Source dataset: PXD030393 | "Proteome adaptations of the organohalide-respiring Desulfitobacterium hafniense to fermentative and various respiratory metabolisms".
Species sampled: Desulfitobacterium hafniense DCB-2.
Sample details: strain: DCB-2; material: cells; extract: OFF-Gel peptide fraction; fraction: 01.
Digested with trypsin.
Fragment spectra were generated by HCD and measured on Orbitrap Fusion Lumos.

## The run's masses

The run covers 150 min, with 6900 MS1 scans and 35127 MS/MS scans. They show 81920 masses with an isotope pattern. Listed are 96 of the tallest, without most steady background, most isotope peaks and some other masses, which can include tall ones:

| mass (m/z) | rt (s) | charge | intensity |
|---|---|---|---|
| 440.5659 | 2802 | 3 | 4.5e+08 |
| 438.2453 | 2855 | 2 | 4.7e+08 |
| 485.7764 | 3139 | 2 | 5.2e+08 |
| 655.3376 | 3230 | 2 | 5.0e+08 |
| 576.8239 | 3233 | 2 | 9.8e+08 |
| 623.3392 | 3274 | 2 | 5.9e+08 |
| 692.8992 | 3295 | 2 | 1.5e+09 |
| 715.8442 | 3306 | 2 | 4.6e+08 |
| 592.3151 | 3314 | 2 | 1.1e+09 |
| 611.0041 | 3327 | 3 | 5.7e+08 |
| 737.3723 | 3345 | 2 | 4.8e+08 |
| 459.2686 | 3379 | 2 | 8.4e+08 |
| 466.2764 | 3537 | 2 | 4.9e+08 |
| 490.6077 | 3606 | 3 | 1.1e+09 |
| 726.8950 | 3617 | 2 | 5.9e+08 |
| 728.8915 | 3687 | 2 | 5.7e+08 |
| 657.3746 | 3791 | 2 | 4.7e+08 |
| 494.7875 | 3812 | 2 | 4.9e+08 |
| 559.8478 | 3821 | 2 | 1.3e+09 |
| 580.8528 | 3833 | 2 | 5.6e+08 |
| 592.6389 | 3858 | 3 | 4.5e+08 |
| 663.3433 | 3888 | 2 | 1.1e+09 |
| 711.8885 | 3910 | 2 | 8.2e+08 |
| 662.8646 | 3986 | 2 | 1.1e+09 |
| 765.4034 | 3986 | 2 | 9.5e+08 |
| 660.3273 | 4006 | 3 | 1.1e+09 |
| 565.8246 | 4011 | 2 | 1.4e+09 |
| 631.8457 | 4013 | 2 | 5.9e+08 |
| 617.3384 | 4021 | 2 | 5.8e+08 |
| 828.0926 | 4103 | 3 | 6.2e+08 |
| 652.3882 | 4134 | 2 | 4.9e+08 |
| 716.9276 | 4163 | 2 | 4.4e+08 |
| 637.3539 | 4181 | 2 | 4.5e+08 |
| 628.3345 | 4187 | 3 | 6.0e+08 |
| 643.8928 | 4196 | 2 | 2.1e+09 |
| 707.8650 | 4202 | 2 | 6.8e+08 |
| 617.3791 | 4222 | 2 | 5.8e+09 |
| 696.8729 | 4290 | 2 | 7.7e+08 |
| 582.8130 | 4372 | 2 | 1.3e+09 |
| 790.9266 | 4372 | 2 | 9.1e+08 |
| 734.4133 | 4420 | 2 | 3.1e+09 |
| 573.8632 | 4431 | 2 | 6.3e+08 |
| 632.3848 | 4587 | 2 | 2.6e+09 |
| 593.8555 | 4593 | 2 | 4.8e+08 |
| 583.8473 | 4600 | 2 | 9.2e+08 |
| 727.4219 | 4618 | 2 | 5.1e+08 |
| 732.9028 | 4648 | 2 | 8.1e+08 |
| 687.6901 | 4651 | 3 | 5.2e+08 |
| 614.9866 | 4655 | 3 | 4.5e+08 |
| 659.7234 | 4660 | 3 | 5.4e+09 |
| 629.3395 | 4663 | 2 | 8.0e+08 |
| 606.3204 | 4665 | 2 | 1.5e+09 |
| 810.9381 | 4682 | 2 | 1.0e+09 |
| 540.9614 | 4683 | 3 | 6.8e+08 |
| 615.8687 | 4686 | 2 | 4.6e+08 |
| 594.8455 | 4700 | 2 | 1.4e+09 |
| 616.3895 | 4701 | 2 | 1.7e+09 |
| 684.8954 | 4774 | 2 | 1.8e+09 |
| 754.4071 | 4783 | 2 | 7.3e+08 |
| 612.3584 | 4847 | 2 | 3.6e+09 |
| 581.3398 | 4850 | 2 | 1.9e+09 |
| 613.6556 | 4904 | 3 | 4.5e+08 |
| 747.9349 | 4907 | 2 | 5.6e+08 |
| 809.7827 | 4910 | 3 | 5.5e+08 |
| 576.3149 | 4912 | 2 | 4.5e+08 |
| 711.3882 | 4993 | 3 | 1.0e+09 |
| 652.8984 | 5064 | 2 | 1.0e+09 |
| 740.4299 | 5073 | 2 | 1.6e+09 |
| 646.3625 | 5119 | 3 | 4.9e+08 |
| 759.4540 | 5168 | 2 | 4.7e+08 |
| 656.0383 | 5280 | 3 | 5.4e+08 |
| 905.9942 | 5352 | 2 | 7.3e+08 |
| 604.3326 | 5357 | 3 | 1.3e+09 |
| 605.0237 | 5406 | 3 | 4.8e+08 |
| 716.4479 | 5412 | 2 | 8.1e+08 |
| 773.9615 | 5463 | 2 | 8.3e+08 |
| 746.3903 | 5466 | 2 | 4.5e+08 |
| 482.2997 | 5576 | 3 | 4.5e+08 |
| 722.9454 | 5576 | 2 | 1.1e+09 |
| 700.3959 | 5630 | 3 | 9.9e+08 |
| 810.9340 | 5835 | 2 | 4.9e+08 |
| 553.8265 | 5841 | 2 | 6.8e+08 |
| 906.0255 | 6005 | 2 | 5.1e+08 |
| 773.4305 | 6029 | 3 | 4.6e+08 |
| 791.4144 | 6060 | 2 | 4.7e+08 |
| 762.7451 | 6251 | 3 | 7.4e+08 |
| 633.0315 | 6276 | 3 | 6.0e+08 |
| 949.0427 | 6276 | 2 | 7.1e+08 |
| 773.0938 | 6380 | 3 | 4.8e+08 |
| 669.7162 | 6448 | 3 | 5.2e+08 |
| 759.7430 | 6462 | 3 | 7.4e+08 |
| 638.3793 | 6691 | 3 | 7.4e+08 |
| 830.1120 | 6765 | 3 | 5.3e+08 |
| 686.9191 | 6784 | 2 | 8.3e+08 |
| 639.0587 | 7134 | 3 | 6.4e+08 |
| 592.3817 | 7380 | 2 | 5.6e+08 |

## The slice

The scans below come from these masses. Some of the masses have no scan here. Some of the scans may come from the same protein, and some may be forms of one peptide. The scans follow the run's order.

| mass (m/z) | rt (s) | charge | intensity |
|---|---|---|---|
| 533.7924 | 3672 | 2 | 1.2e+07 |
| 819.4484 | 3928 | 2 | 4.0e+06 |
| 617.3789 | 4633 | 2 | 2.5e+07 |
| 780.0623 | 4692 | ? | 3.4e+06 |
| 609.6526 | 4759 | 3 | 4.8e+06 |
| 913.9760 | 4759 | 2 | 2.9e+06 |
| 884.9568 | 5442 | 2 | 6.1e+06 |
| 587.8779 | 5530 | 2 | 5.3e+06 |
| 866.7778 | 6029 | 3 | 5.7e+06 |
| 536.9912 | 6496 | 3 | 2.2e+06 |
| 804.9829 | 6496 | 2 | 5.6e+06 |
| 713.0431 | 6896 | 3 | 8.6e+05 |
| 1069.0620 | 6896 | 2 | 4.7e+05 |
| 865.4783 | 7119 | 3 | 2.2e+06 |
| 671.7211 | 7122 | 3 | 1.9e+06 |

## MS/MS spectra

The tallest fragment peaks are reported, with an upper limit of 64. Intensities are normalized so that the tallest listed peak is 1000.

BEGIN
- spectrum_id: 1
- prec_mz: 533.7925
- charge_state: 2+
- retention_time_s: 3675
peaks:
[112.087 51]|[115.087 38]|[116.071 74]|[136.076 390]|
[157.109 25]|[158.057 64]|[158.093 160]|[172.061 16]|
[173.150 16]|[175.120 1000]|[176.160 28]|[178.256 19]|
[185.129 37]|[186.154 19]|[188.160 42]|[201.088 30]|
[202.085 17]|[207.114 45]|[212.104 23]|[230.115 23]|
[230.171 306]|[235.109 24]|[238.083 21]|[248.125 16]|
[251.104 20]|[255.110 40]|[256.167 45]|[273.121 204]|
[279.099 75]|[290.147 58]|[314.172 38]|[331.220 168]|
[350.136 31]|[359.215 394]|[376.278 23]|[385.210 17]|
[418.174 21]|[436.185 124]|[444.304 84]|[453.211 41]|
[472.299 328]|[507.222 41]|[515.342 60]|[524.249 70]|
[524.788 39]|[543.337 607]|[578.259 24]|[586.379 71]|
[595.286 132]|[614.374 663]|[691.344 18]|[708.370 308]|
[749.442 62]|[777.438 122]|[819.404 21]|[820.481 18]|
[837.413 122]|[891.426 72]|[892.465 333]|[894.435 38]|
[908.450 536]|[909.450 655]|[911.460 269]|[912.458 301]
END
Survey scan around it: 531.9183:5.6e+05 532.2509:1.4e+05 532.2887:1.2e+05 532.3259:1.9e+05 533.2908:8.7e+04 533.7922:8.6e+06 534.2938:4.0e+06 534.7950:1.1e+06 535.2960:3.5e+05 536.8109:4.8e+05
Proposed sequence: [+229.1629]-ELAAYDR
Posterior probability: 99%
Assigned peaks: R-NH3 immonium 112.09, Y immonium 136.08, y1-H2O 157.11, y1-NH3 158.09, y1 175.12, int(LA) 185.13, int(AY-CO) 207.11, intact tag 230.17, int(AY) 235.11, int(YD-CO) 251.10, int(LAA) 256.17, y2-NH3 273.12, int(YD) 279.10, y2 290.15, a1 331.22, int(AYD) 350.14, b1 359.22, y3-NH3 436.19, a2 444.30, y3 453.21, b2 472.30, y4-NH3 507.22, a3 515.34, y4 524.25, precursor-H2O^2+ 524.79, b3 543.34, y5-NH3 578.26, a4 586.38, y5 595.29, b4 614.37, y6-NH3 691.34, y6 708.37, a5 749.44, b5 777.44, b6 892.47

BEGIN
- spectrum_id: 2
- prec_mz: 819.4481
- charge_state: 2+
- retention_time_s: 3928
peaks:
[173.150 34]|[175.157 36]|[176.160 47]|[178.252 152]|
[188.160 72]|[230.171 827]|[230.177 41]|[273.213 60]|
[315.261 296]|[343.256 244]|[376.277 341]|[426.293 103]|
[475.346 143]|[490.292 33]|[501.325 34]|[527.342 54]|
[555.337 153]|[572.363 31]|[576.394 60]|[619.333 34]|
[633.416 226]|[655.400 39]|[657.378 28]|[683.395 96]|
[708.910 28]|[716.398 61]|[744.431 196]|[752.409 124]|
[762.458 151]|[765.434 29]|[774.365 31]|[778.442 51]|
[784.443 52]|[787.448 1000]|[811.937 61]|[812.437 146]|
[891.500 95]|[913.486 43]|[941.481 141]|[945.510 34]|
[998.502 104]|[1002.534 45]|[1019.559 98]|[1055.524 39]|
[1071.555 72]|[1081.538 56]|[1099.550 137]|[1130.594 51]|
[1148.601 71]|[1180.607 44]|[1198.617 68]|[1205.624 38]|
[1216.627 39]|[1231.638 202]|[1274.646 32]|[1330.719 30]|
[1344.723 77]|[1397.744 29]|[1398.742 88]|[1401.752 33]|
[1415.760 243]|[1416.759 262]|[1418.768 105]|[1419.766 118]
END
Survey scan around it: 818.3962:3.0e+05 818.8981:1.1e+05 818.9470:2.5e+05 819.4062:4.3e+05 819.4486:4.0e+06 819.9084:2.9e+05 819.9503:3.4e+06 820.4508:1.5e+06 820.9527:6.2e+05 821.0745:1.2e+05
Proposed sequence: [+229.1629]-LM[+15.9949]EQEEGTVK[+229.1629]
Posterior probability: 99%
Assigned peaks: intact tag 230.17, a1 315.26, b1 343.26, y1 376.28, b2-CH4SO 426.29, y2 475.35, b2 490.29, b3-CH4SO 555.34, y3 576.39, b3 619.33, y4 633.42, b4-CH4SO 683.40, y5 762.46, precursor-CH4SO^2+ 787.45, b5-CH4SO 812.44, y6 891.50, b6-CH4SO 941.48, b7-CH4SO 998.50, y7-NH3 1002.53, y7 1019.56, b8-CH4SO 1099.55, y8-H2O 1130.59, y8 1148.60, b9-CH4SO 1198.62, y9-CH4SO 1231.64

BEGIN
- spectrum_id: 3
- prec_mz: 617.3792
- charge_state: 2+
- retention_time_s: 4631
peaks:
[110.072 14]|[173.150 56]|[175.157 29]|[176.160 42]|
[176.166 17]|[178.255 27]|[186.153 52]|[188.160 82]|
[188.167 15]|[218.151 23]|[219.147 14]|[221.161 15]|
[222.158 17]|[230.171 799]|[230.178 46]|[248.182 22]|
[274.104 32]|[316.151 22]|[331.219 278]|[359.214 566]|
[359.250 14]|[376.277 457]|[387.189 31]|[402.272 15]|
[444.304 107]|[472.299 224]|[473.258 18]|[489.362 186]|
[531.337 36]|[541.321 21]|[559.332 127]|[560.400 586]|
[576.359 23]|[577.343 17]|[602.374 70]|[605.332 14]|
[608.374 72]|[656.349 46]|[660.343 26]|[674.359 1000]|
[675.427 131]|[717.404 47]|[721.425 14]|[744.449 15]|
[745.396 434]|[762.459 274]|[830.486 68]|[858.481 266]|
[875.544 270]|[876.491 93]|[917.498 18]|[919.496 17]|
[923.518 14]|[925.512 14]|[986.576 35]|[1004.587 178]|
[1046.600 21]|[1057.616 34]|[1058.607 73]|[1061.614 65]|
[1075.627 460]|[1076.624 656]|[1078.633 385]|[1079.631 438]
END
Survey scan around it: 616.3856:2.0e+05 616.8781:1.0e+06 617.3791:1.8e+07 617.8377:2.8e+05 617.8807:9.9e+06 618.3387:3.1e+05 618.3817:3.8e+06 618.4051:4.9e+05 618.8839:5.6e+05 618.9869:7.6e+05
Proposed sequence: [+229.1629]-ELSDALK[+229.1629]
Posterior probability: 99%
Assigned peaks: intact tag 230.17, int(SDA) 274.10, int(LSD) 316.15, a1 331.22, b1 359.21, y1-NH3 359.25, y1 376.28, int(LSDA) 387.19, a2 444.30, b2 472.30, y2 489.36, a3 531.34, b3-H2O 541.32, b3 559.33, y3 560.40, precursor-H2O^2+ 608.37, b4-H2O 656.35, b4 674.36, y4 675.43, a5 717.40, y5-H2O 744.45, b5 745.40, y5 762.46, a6 830.49, b6 858.48, y6 875.54

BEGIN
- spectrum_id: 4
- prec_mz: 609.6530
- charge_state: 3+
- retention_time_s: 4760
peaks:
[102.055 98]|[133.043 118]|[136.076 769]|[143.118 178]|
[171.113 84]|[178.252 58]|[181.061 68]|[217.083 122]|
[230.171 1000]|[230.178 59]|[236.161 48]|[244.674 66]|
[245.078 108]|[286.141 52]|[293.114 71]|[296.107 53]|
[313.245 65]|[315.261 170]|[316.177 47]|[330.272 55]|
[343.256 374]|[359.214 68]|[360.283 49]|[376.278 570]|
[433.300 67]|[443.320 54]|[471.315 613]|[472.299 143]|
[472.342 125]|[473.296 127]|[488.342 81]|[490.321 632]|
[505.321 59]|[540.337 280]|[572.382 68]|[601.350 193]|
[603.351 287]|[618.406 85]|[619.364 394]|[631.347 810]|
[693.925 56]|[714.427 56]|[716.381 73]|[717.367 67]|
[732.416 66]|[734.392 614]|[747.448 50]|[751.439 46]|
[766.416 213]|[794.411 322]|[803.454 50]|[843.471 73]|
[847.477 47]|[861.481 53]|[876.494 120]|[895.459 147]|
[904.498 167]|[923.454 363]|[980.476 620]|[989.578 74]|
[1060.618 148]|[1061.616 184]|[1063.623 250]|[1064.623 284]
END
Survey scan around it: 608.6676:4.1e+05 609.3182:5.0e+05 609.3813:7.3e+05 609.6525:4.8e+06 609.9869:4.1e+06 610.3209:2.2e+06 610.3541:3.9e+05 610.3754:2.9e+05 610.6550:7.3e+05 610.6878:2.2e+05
Proposed sequence: [+229.1629]-LQC[+57.0215]YEGLDENK[+229.1629]
Posterior probability: 99%
Assigned peaks: E immonium 102.06, C(cam) immonium 133.04, Y immonium 136.08, int(GL-CO) 143.12, int(GL) 171.11, int(DE-CO) 217.08, intact tag 230.17, int(DE) 245.08, int(GLD) 286.14, int(YE) 293.11, a1 315.26, b1 343.26, y1 376.28, a2 443.32, b2 471.32, y2-NH3 473.30, y2 490.32, y3-H2O 601.35, a3 603.35, y3 619.36, b3 631.35, y4-H2O 716.38, y4-NH3 717.37, y4 734.39, a4 766.42, b4 794.41, y5 847.48, a5 895.46, y6 904.50, b5 923.45, b6 980.48

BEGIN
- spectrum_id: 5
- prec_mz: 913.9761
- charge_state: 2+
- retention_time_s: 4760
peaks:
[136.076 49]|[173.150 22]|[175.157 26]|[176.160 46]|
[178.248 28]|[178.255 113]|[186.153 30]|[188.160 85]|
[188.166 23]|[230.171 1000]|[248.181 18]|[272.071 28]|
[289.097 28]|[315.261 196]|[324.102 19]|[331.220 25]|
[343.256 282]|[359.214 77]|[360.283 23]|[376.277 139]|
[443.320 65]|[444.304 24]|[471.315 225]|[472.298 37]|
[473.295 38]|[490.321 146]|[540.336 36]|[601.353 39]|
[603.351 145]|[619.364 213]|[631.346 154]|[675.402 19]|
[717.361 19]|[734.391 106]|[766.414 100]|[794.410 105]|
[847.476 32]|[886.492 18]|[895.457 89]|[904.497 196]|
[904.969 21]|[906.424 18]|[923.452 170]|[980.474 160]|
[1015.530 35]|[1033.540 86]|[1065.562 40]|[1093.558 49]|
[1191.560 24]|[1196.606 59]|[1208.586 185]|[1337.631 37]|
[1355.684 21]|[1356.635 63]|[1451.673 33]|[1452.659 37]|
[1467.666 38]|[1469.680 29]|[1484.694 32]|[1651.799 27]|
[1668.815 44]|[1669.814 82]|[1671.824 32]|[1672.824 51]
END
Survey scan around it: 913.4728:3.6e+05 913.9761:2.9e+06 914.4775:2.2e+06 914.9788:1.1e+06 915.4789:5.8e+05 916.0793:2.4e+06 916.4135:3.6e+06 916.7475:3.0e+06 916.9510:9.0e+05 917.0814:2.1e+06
The same neutral mass as scan 4, at another charge and at about the same time. Shared peaks include scan 4's b5, b6, y1, y2, y3, y4, y5 and y6.
Proposed sequence: [+229.1629]-LQC[+57.0215]YEGLDENK[+229.1629]
Posterior probability: 99%
Assigned peaks: Y immonium 136.08, intact tag 230.17, int(QC[+57.0215]) 289.10, a1 315.26, int(C[+57.0215]Y) 324.10, b1 343.26, y1 376.28, a2 443.32, b2 471.32, y2-NH3 473.30, y2 490.32, y3-H2O 601.35, a3 603.35, y3 619.36, b3 631.35, y4-NH3 717.36, y4 734.39, a4 766.41, b4 794.41, y5 847.48, y6-H2O 886.49, a5 895.46, y6 904.50, precursor-H2O^2+ 904.97, b5-NH3 906.42, b5 923.45, b6 980.47, y7-H2O 1015.53, y7 1033.54, a7 1065.56, b7 1093.56, b8-NH3 1191.56, y8 1196.61, b8 1208.59, b9 1337.63, y9 1356.64, b10 1451.67, y10-NH3 1467.67, y10 1484.69

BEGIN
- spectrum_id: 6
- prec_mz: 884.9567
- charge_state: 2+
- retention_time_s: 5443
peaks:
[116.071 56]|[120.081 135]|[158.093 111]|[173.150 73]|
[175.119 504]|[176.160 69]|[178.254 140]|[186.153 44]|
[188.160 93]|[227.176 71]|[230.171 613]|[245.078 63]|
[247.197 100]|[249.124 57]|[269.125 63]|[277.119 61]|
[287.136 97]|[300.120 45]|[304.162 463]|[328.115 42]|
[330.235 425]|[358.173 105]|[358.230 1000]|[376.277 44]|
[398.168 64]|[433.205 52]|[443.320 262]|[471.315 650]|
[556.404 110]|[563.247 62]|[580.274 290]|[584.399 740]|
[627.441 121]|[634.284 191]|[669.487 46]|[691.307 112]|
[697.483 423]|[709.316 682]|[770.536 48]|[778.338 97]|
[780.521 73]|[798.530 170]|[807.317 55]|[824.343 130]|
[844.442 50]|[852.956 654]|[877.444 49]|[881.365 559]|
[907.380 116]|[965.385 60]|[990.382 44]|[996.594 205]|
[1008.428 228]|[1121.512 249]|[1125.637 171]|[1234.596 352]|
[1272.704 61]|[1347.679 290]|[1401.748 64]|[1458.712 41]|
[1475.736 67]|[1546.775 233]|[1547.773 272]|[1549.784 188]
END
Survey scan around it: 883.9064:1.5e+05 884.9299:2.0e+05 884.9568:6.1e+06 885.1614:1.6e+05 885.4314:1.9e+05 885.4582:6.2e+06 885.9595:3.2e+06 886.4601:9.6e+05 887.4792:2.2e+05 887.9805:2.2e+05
Proposed sequence: [+229.1629]-QILLTM[+15.9949]DEFEER
Posterior probability: 99%
Assigned peaks: F immonium 120.08, y1-NH3 158.09, y1 175.12, int(IL) 227.18, intact tag 230.17, int(DE) 245.08, int(EF-CO) 249.12, int(EF) 277.12, y2-NH3 287.14, y2 304.16, a1 330.24, b1 358.23, y3 433.21, a2 443.32, b2 471.32, a3 556.40, y4-NH3 563.25, y4 580.27, b3 584.40, a4 669.49, y5-H2O 691.31, b4 697.48, y5 709.32, a5 770.54, b5-H2O 780.52, b5 798.53, y6-NH3 807.32, y6 824.34, precursor-CH4SO^2+ 852.96, y7-CH4SO 907.38, b7-CH4SO 996.59, y8-CH4SO 1008.43, y9-CH4SO 1121.51, b8-CH4SO 1125.64, y10-CH4SO 1234.60, b9-CH4SO 1272.70, y11-CH4SO 1347.68, b10-CH4SO 1401.75

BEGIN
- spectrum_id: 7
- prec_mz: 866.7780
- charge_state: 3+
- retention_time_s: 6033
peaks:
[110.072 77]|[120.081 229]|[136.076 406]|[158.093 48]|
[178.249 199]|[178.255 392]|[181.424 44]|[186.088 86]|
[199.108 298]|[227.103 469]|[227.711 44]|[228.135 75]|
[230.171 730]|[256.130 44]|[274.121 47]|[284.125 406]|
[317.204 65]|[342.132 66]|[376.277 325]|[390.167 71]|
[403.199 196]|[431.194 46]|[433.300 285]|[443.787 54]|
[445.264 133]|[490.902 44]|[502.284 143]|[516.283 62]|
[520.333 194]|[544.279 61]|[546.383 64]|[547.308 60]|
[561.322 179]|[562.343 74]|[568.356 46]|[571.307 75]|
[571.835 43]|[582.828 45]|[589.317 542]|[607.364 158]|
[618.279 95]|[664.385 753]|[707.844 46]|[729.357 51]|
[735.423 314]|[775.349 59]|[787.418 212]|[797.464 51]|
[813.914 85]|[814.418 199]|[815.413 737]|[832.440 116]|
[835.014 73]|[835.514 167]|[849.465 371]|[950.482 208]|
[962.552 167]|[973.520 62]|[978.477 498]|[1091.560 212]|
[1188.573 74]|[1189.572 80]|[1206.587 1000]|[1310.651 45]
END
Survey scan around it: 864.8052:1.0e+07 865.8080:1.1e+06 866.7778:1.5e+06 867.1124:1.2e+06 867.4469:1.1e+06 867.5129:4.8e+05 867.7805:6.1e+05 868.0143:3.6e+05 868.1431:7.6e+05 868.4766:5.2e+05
Proposed sequence: [+229.1629]-SQGSPEYLDPEGFLNAGSSGK[+229.1629]
Posterior probability: 99%
Assigned peaks: F immonium 120.08, Y immonium 136.08, int(QG-CO) 158.09, int(QG) 186.09, int(PE-CO) 199.11, int(PE) 227.10, int(LN) 228.14, intact tag 230.17, int(PEG) 284.13, b1 317.20, int(DPE) 342.13, y1 376.28, int(PEY) 390.17, int(PEGF) 431.19, y2 433.30, b2 445.26, b3 502.28, y3 520.33, int(PEGFL) 544.28, a4 561.32, b4-H2O 571.31, b4 589.32, y4 607.36, int(PEYLD) 618.28, y5 664.39, y6 735.42, a6 787.42, b6 815.41, y7-NH3 832.44, y7 849.47, a7 950.48, y8 962.55, b7 978.48, b8 1091.56, b9-H2O 1188.57, b9-NH3 1189.57, b9 1206.59

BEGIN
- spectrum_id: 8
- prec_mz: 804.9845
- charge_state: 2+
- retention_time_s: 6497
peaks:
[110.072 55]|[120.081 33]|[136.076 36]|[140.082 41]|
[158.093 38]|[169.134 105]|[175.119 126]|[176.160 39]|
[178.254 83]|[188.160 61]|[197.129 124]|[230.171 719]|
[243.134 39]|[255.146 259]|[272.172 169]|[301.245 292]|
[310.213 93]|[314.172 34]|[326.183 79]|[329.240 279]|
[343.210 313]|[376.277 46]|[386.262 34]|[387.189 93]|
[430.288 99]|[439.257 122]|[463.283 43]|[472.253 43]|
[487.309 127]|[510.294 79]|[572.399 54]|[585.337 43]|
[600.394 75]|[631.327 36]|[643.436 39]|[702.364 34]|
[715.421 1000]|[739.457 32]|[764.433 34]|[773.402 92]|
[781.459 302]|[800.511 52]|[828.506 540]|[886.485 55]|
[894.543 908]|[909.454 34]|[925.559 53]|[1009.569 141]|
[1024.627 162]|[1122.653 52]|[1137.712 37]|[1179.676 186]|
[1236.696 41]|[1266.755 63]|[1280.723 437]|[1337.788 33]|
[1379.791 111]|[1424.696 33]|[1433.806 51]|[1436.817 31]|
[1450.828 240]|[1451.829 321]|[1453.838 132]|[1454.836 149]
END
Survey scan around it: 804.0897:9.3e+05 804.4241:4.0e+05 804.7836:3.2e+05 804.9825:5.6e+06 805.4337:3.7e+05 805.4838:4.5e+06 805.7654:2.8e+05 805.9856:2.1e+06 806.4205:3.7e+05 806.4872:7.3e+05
Proposed sequence: [+229.1629]-VTGLDIPVLEAPR
Posterior probability: 99%
Assigned peaks: y1-NH3 158.09, int(PV-CO) 169.13, y1 175.12, int(PV) 197.13, intact tag 230.17, int(LE) 243.13, y2-NH3 255.15, y2 272.17, a1 301.25, int(IPV) 310.21, int(LEA) 314.17, y3-NH3 326.18, b1 329.24, y3 343.21, int(TGLD) 387.19, b2 430.29, int(LDIP) 439.26, y4 472.25, b3 487.31, int(PVLEA) 510.29, a4 572.40, y5 585.34, b4 600.39, b5 715.42, y7-NH3 764.43, y7 781.46, a6 800.51, b6 828.51, y8 894.54, b7 925.56, y9 1009.57, b8 1024.63, y10 1122.65, b9 1137.71, y11 1179.68, b10 1266.76, y12 1280.72, b11 1337.79

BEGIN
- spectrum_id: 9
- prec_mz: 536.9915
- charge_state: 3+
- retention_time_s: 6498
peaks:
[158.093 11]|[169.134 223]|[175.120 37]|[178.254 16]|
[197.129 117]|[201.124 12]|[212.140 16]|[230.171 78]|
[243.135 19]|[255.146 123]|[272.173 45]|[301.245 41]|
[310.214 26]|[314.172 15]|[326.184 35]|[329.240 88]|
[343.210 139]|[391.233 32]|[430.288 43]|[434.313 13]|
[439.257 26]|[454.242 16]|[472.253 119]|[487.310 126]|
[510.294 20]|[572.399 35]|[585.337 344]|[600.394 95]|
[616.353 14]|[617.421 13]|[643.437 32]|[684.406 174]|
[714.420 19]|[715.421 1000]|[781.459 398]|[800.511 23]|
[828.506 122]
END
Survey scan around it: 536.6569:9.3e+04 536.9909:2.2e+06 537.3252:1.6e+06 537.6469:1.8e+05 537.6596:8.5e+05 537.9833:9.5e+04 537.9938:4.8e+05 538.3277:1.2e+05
Same neutral mass as scan 8, in a different charge state and at about the same time. The peaks in common include scan 8's b5, b6, y1, y2, y3, y4, y5 and y7.
Proposed sequence: [+229.1629]-VTGLDIPVLEAPR
Posterior probability: 99%
Assigned peaks: y1-NH3 158.09, int(PV-CO) 169.13, y1 175.12, int(PV) 197.13, intact tag 230.17, int(LE) 243.14, y2-NH3 255.15, y2 272.17, a1 301.25, int(IPV) 310.21, int(LEA) 314.17, y3-NH3 326.18, b1 329.24, y3 343.21, y7^2+ 391.23, b2 430.29, int(LDIP) 439.26, y4-H2O 454.24, y4 472.25, b3 487.31, int(PVLEA) 510.29, a4 572.40, y5 585.34, b4 600.39, y6 684.41, b5 715.42, y7 781.46, a6 800.51, b6 828.51

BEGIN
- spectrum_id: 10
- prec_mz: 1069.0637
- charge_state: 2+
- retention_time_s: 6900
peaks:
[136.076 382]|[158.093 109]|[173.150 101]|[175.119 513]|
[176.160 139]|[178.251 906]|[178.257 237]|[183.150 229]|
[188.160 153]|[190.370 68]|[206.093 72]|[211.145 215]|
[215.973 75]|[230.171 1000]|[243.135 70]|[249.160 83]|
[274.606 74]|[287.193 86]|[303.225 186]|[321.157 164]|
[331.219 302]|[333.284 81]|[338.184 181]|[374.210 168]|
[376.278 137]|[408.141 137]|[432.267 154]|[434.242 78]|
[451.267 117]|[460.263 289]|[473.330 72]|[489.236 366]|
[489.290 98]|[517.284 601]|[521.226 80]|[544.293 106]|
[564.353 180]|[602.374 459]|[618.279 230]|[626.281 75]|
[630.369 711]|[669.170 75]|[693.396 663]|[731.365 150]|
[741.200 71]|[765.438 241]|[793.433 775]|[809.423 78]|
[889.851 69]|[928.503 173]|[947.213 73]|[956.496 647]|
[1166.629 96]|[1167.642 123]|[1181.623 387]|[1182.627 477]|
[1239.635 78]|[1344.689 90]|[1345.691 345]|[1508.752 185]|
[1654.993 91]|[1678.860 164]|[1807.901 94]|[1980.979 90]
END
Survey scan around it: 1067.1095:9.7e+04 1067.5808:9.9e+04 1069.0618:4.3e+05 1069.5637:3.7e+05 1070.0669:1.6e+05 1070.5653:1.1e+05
Proposed sequence: [+229.1629]-TEGLYYPLYDEILYR
Posterior probability: 99%
Assigned peaks: Y immonium 136.08, y1-NH3 158.09, y1 175.12, int(PL-CO) 183.15, int(PL) 211.15, intact tag 230.17, int(EI) 243.14, a1 303.23, y2-NH3 321.16, b1 331.22, y2 338.18, int(YPL) 374.21, int(YDE) 408.14, a2 432.27, y3-NH3 434.24, y3 451.27, b2 460.26, int(PLYD) 489.24, a3 489.29, b3 517.28, int(LYDE) 521.23, y4 564.35, a4 602.37, int(PLYDE) 618.28, b4 630.37, y5 693.40, int(PLYDEI) 731.37, a5 765.44, b5 793.43, a6 928.50, b6 956.50, b8 1166.63, b8 13C 1167.64, y9 1181.62, y9 13C 1182.63, y10 1344.69

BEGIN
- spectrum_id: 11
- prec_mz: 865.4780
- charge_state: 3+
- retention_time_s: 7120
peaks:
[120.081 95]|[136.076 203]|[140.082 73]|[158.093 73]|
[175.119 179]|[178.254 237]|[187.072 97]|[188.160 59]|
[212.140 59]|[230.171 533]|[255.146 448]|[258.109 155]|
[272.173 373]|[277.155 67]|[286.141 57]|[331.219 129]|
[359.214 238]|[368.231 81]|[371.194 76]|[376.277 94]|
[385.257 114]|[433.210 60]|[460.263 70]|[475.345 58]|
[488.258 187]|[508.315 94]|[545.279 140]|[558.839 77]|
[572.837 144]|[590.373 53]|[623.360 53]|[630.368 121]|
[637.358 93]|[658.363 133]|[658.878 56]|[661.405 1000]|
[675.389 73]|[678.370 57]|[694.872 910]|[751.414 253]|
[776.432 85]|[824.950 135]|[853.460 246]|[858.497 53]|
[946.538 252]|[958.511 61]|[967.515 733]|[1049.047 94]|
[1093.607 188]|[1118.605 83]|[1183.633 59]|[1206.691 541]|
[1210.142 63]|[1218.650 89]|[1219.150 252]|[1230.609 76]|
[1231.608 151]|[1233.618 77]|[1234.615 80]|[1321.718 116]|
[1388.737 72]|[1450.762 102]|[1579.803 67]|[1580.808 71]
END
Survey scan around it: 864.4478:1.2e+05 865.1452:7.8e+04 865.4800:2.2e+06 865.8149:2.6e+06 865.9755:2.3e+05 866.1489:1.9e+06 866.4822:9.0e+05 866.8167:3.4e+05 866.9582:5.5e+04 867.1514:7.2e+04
Proposed sequence: [+229.1629]-EEGLK[+229.1629]EEDLFGLDYLLPR
Posterior probability: 99%
Assigned peaks: F immonium 120.08, Y immonium 136.08, y1-NH3 158.09, y1 175.12, int(EG) 187.07, intact tag 230.17, y2-NH3 255.15, y2 272.17, int(YL) 277.16, int(GLD) 286.14, a1 331.22, b1 359.21, y3-NH3 368.23, y3 385.26, int(DLFG) 433.21, a2 460.26, b2 488.26, b5^2+ 508.32, b3 545.28, b6^2+ 572.84, a4 630.37, b7^2+ 637.36, b4 658.36, y5 661.41, b8^2+ 694.87, b9^2+ 751.41, y6 776.43, b10^2+ 824.95, b11^2+ 853.46, y8 946.54, b13-H2O^2+ 958.51, b13^2+ 967.52, b14^2+ 1049.05, y9 1093.61, y17^2+ 1118.61, y10 1206.69, y11 1321.72, b8 1388.74, y12 1450.76, y13 1579.80, y13 13C 1580.81

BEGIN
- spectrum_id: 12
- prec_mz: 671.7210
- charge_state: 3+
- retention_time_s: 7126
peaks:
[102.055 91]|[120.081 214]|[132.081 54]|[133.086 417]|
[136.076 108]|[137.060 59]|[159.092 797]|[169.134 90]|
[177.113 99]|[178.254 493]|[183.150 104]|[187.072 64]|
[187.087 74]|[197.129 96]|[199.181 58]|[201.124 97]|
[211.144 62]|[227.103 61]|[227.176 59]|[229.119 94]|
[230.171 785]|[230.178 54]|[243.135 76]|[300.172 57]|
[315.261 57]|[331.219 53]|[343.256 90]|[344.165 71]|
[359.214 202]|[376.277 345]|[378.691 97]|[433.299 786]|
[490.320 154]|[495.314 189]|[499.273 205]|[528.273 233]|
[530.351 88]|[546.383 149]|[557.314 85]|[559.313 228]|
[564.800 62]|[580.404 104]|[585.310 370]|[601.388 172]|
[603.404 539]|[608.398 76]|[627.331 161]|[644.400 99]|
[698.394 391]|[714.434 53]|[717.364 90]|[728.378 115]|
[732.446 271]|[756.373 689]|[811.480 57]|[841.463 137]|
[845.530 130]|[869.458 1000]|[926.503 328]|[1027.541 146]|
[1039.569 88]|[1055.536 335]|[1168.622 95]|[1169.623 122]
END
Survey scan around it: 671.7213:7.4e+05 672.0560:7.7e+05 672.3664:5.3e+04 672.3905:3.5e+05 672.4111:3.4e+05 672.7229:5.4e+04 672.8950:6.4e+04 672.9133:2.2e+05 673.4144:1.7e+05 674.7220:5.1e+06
Proposed sequence: [+229.1629]-GPDQELWLLEGLGK[+229.1629]
Posterior probability: 99%
Assigned peaks: E immonium 102.06, W immonium 159.09, int(EG) 187.07, int(LL-CO) 199.18, int(LL) 227.18, intact tag 230.17, int(EL) 243.14, int(LW) 300.17, y1 376.28, y2 433.30, b3 499.27, y3 546.38, y4 603.40, b4 627.33, y5-H2O 714.43, a5 728.38, y5 732.45, b5 756.37, a6 841.46, y6 845.53, b6 869.46, a7 1027.54, b7 1055.54, b8 1168.62, b8 13C 1169.62

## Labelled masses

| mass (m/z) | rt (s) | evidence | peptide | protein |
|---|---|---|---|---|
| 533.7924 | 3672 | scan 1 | [+229.1629]-ELAAYDR | Thiamine diphosphokinase (B8FS69) |
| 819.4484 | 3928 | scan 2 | [+229.1629]-LM[+15.9949]EQEEGTVK[+229.1629] | Thiamine diphosphokinase (B8FS69) |
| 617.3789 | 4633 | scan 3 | [+229.1629]-ELSDALK[+229.1629] | ATPase associated with various cellular activities AAA_5 (B8FT75) |
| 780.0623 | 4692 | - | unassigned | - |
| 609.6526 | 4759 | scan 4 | [+229.1629]-LQC[+57.0215]YEGLDENK[+229.1629] | ATPase associated with various cellular activities AAA_5 (B8FT75) |
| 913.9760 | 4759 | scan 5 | [+229.1629]-LQC[+57.0215]YEGLDENK[+229.1629] | ATPase associated with various cellular activities AAA_5 (B8FT75) |
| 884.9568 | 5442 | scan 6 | [+229.1629]-QILLTM[+15.9949]DEFEER | Cell divisionFtsK/SpoIIIE (B8FYQ4) |
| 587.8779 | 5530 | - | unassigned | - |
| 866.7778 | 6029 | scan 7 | [+229.1629]-SQGSPEYLDPEGFLNAGSSGK[+229.1629] | Cell divisionFtsK/SpoIIIE (B8FYQ4) |
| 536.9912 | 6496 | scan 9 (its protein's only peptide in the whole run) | [+229.1629]-VTGLDIPVLEAPR | UDP-glucose 4-epimerase (B8FVQ7) (rests on one peptide) |
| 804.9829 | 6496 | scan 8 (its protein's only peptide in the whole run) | [+229.1629]-VTGLDIPVLEAPR | UDP-glucose 4-epimerase (B8FVQ7) (rests on one peptide) |
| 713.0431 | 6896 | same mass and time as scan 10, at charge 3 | [+229.1629]-TEGLYYPLYDEILYR | Thiamine diphosphokinase (B8FS69) |
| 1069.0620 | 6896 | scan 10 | [+229.1629]-TEGLYYPLYDEILYR | Thiamine diphosphokinase (B8FS69) |
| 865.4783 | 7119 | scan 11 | [+229.1629]-EEGLK[+229.1629]EEDLFGLDYLLPR | ATPase associated with various cellular activities AAA_5 (B8FT75) |
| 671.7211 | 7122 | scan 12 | [+229.1629]-GPDQELWLLEGLGK[+229.1629] | Thiamine diphosphokinase (B8FS69) |

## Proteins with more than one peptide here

- Scans 1, 2, 10 and 12: 4 peptides of Thiamine diphosphokinase (Dhaf_3841, B8FS69). These scans cover residues 19-25, 90-99, 147-160 and 182-196 of its 231 residues.
- Scans 3, 4, 5 and 11: 3 peptides of ATPase associated with various cellular activities AAA_5 (Dhaf_4082, B8FT75). These scans cover residues 69-79, 97-114 and 178-184 of its 294 residues.
- Scans 6 and 7: 2 peptides of Cell divisionFtsK/SpoIIIE (Dhaf_2954, B8FYQ4). These scans cover residues 778-798 and 861-872 of its 874 residues.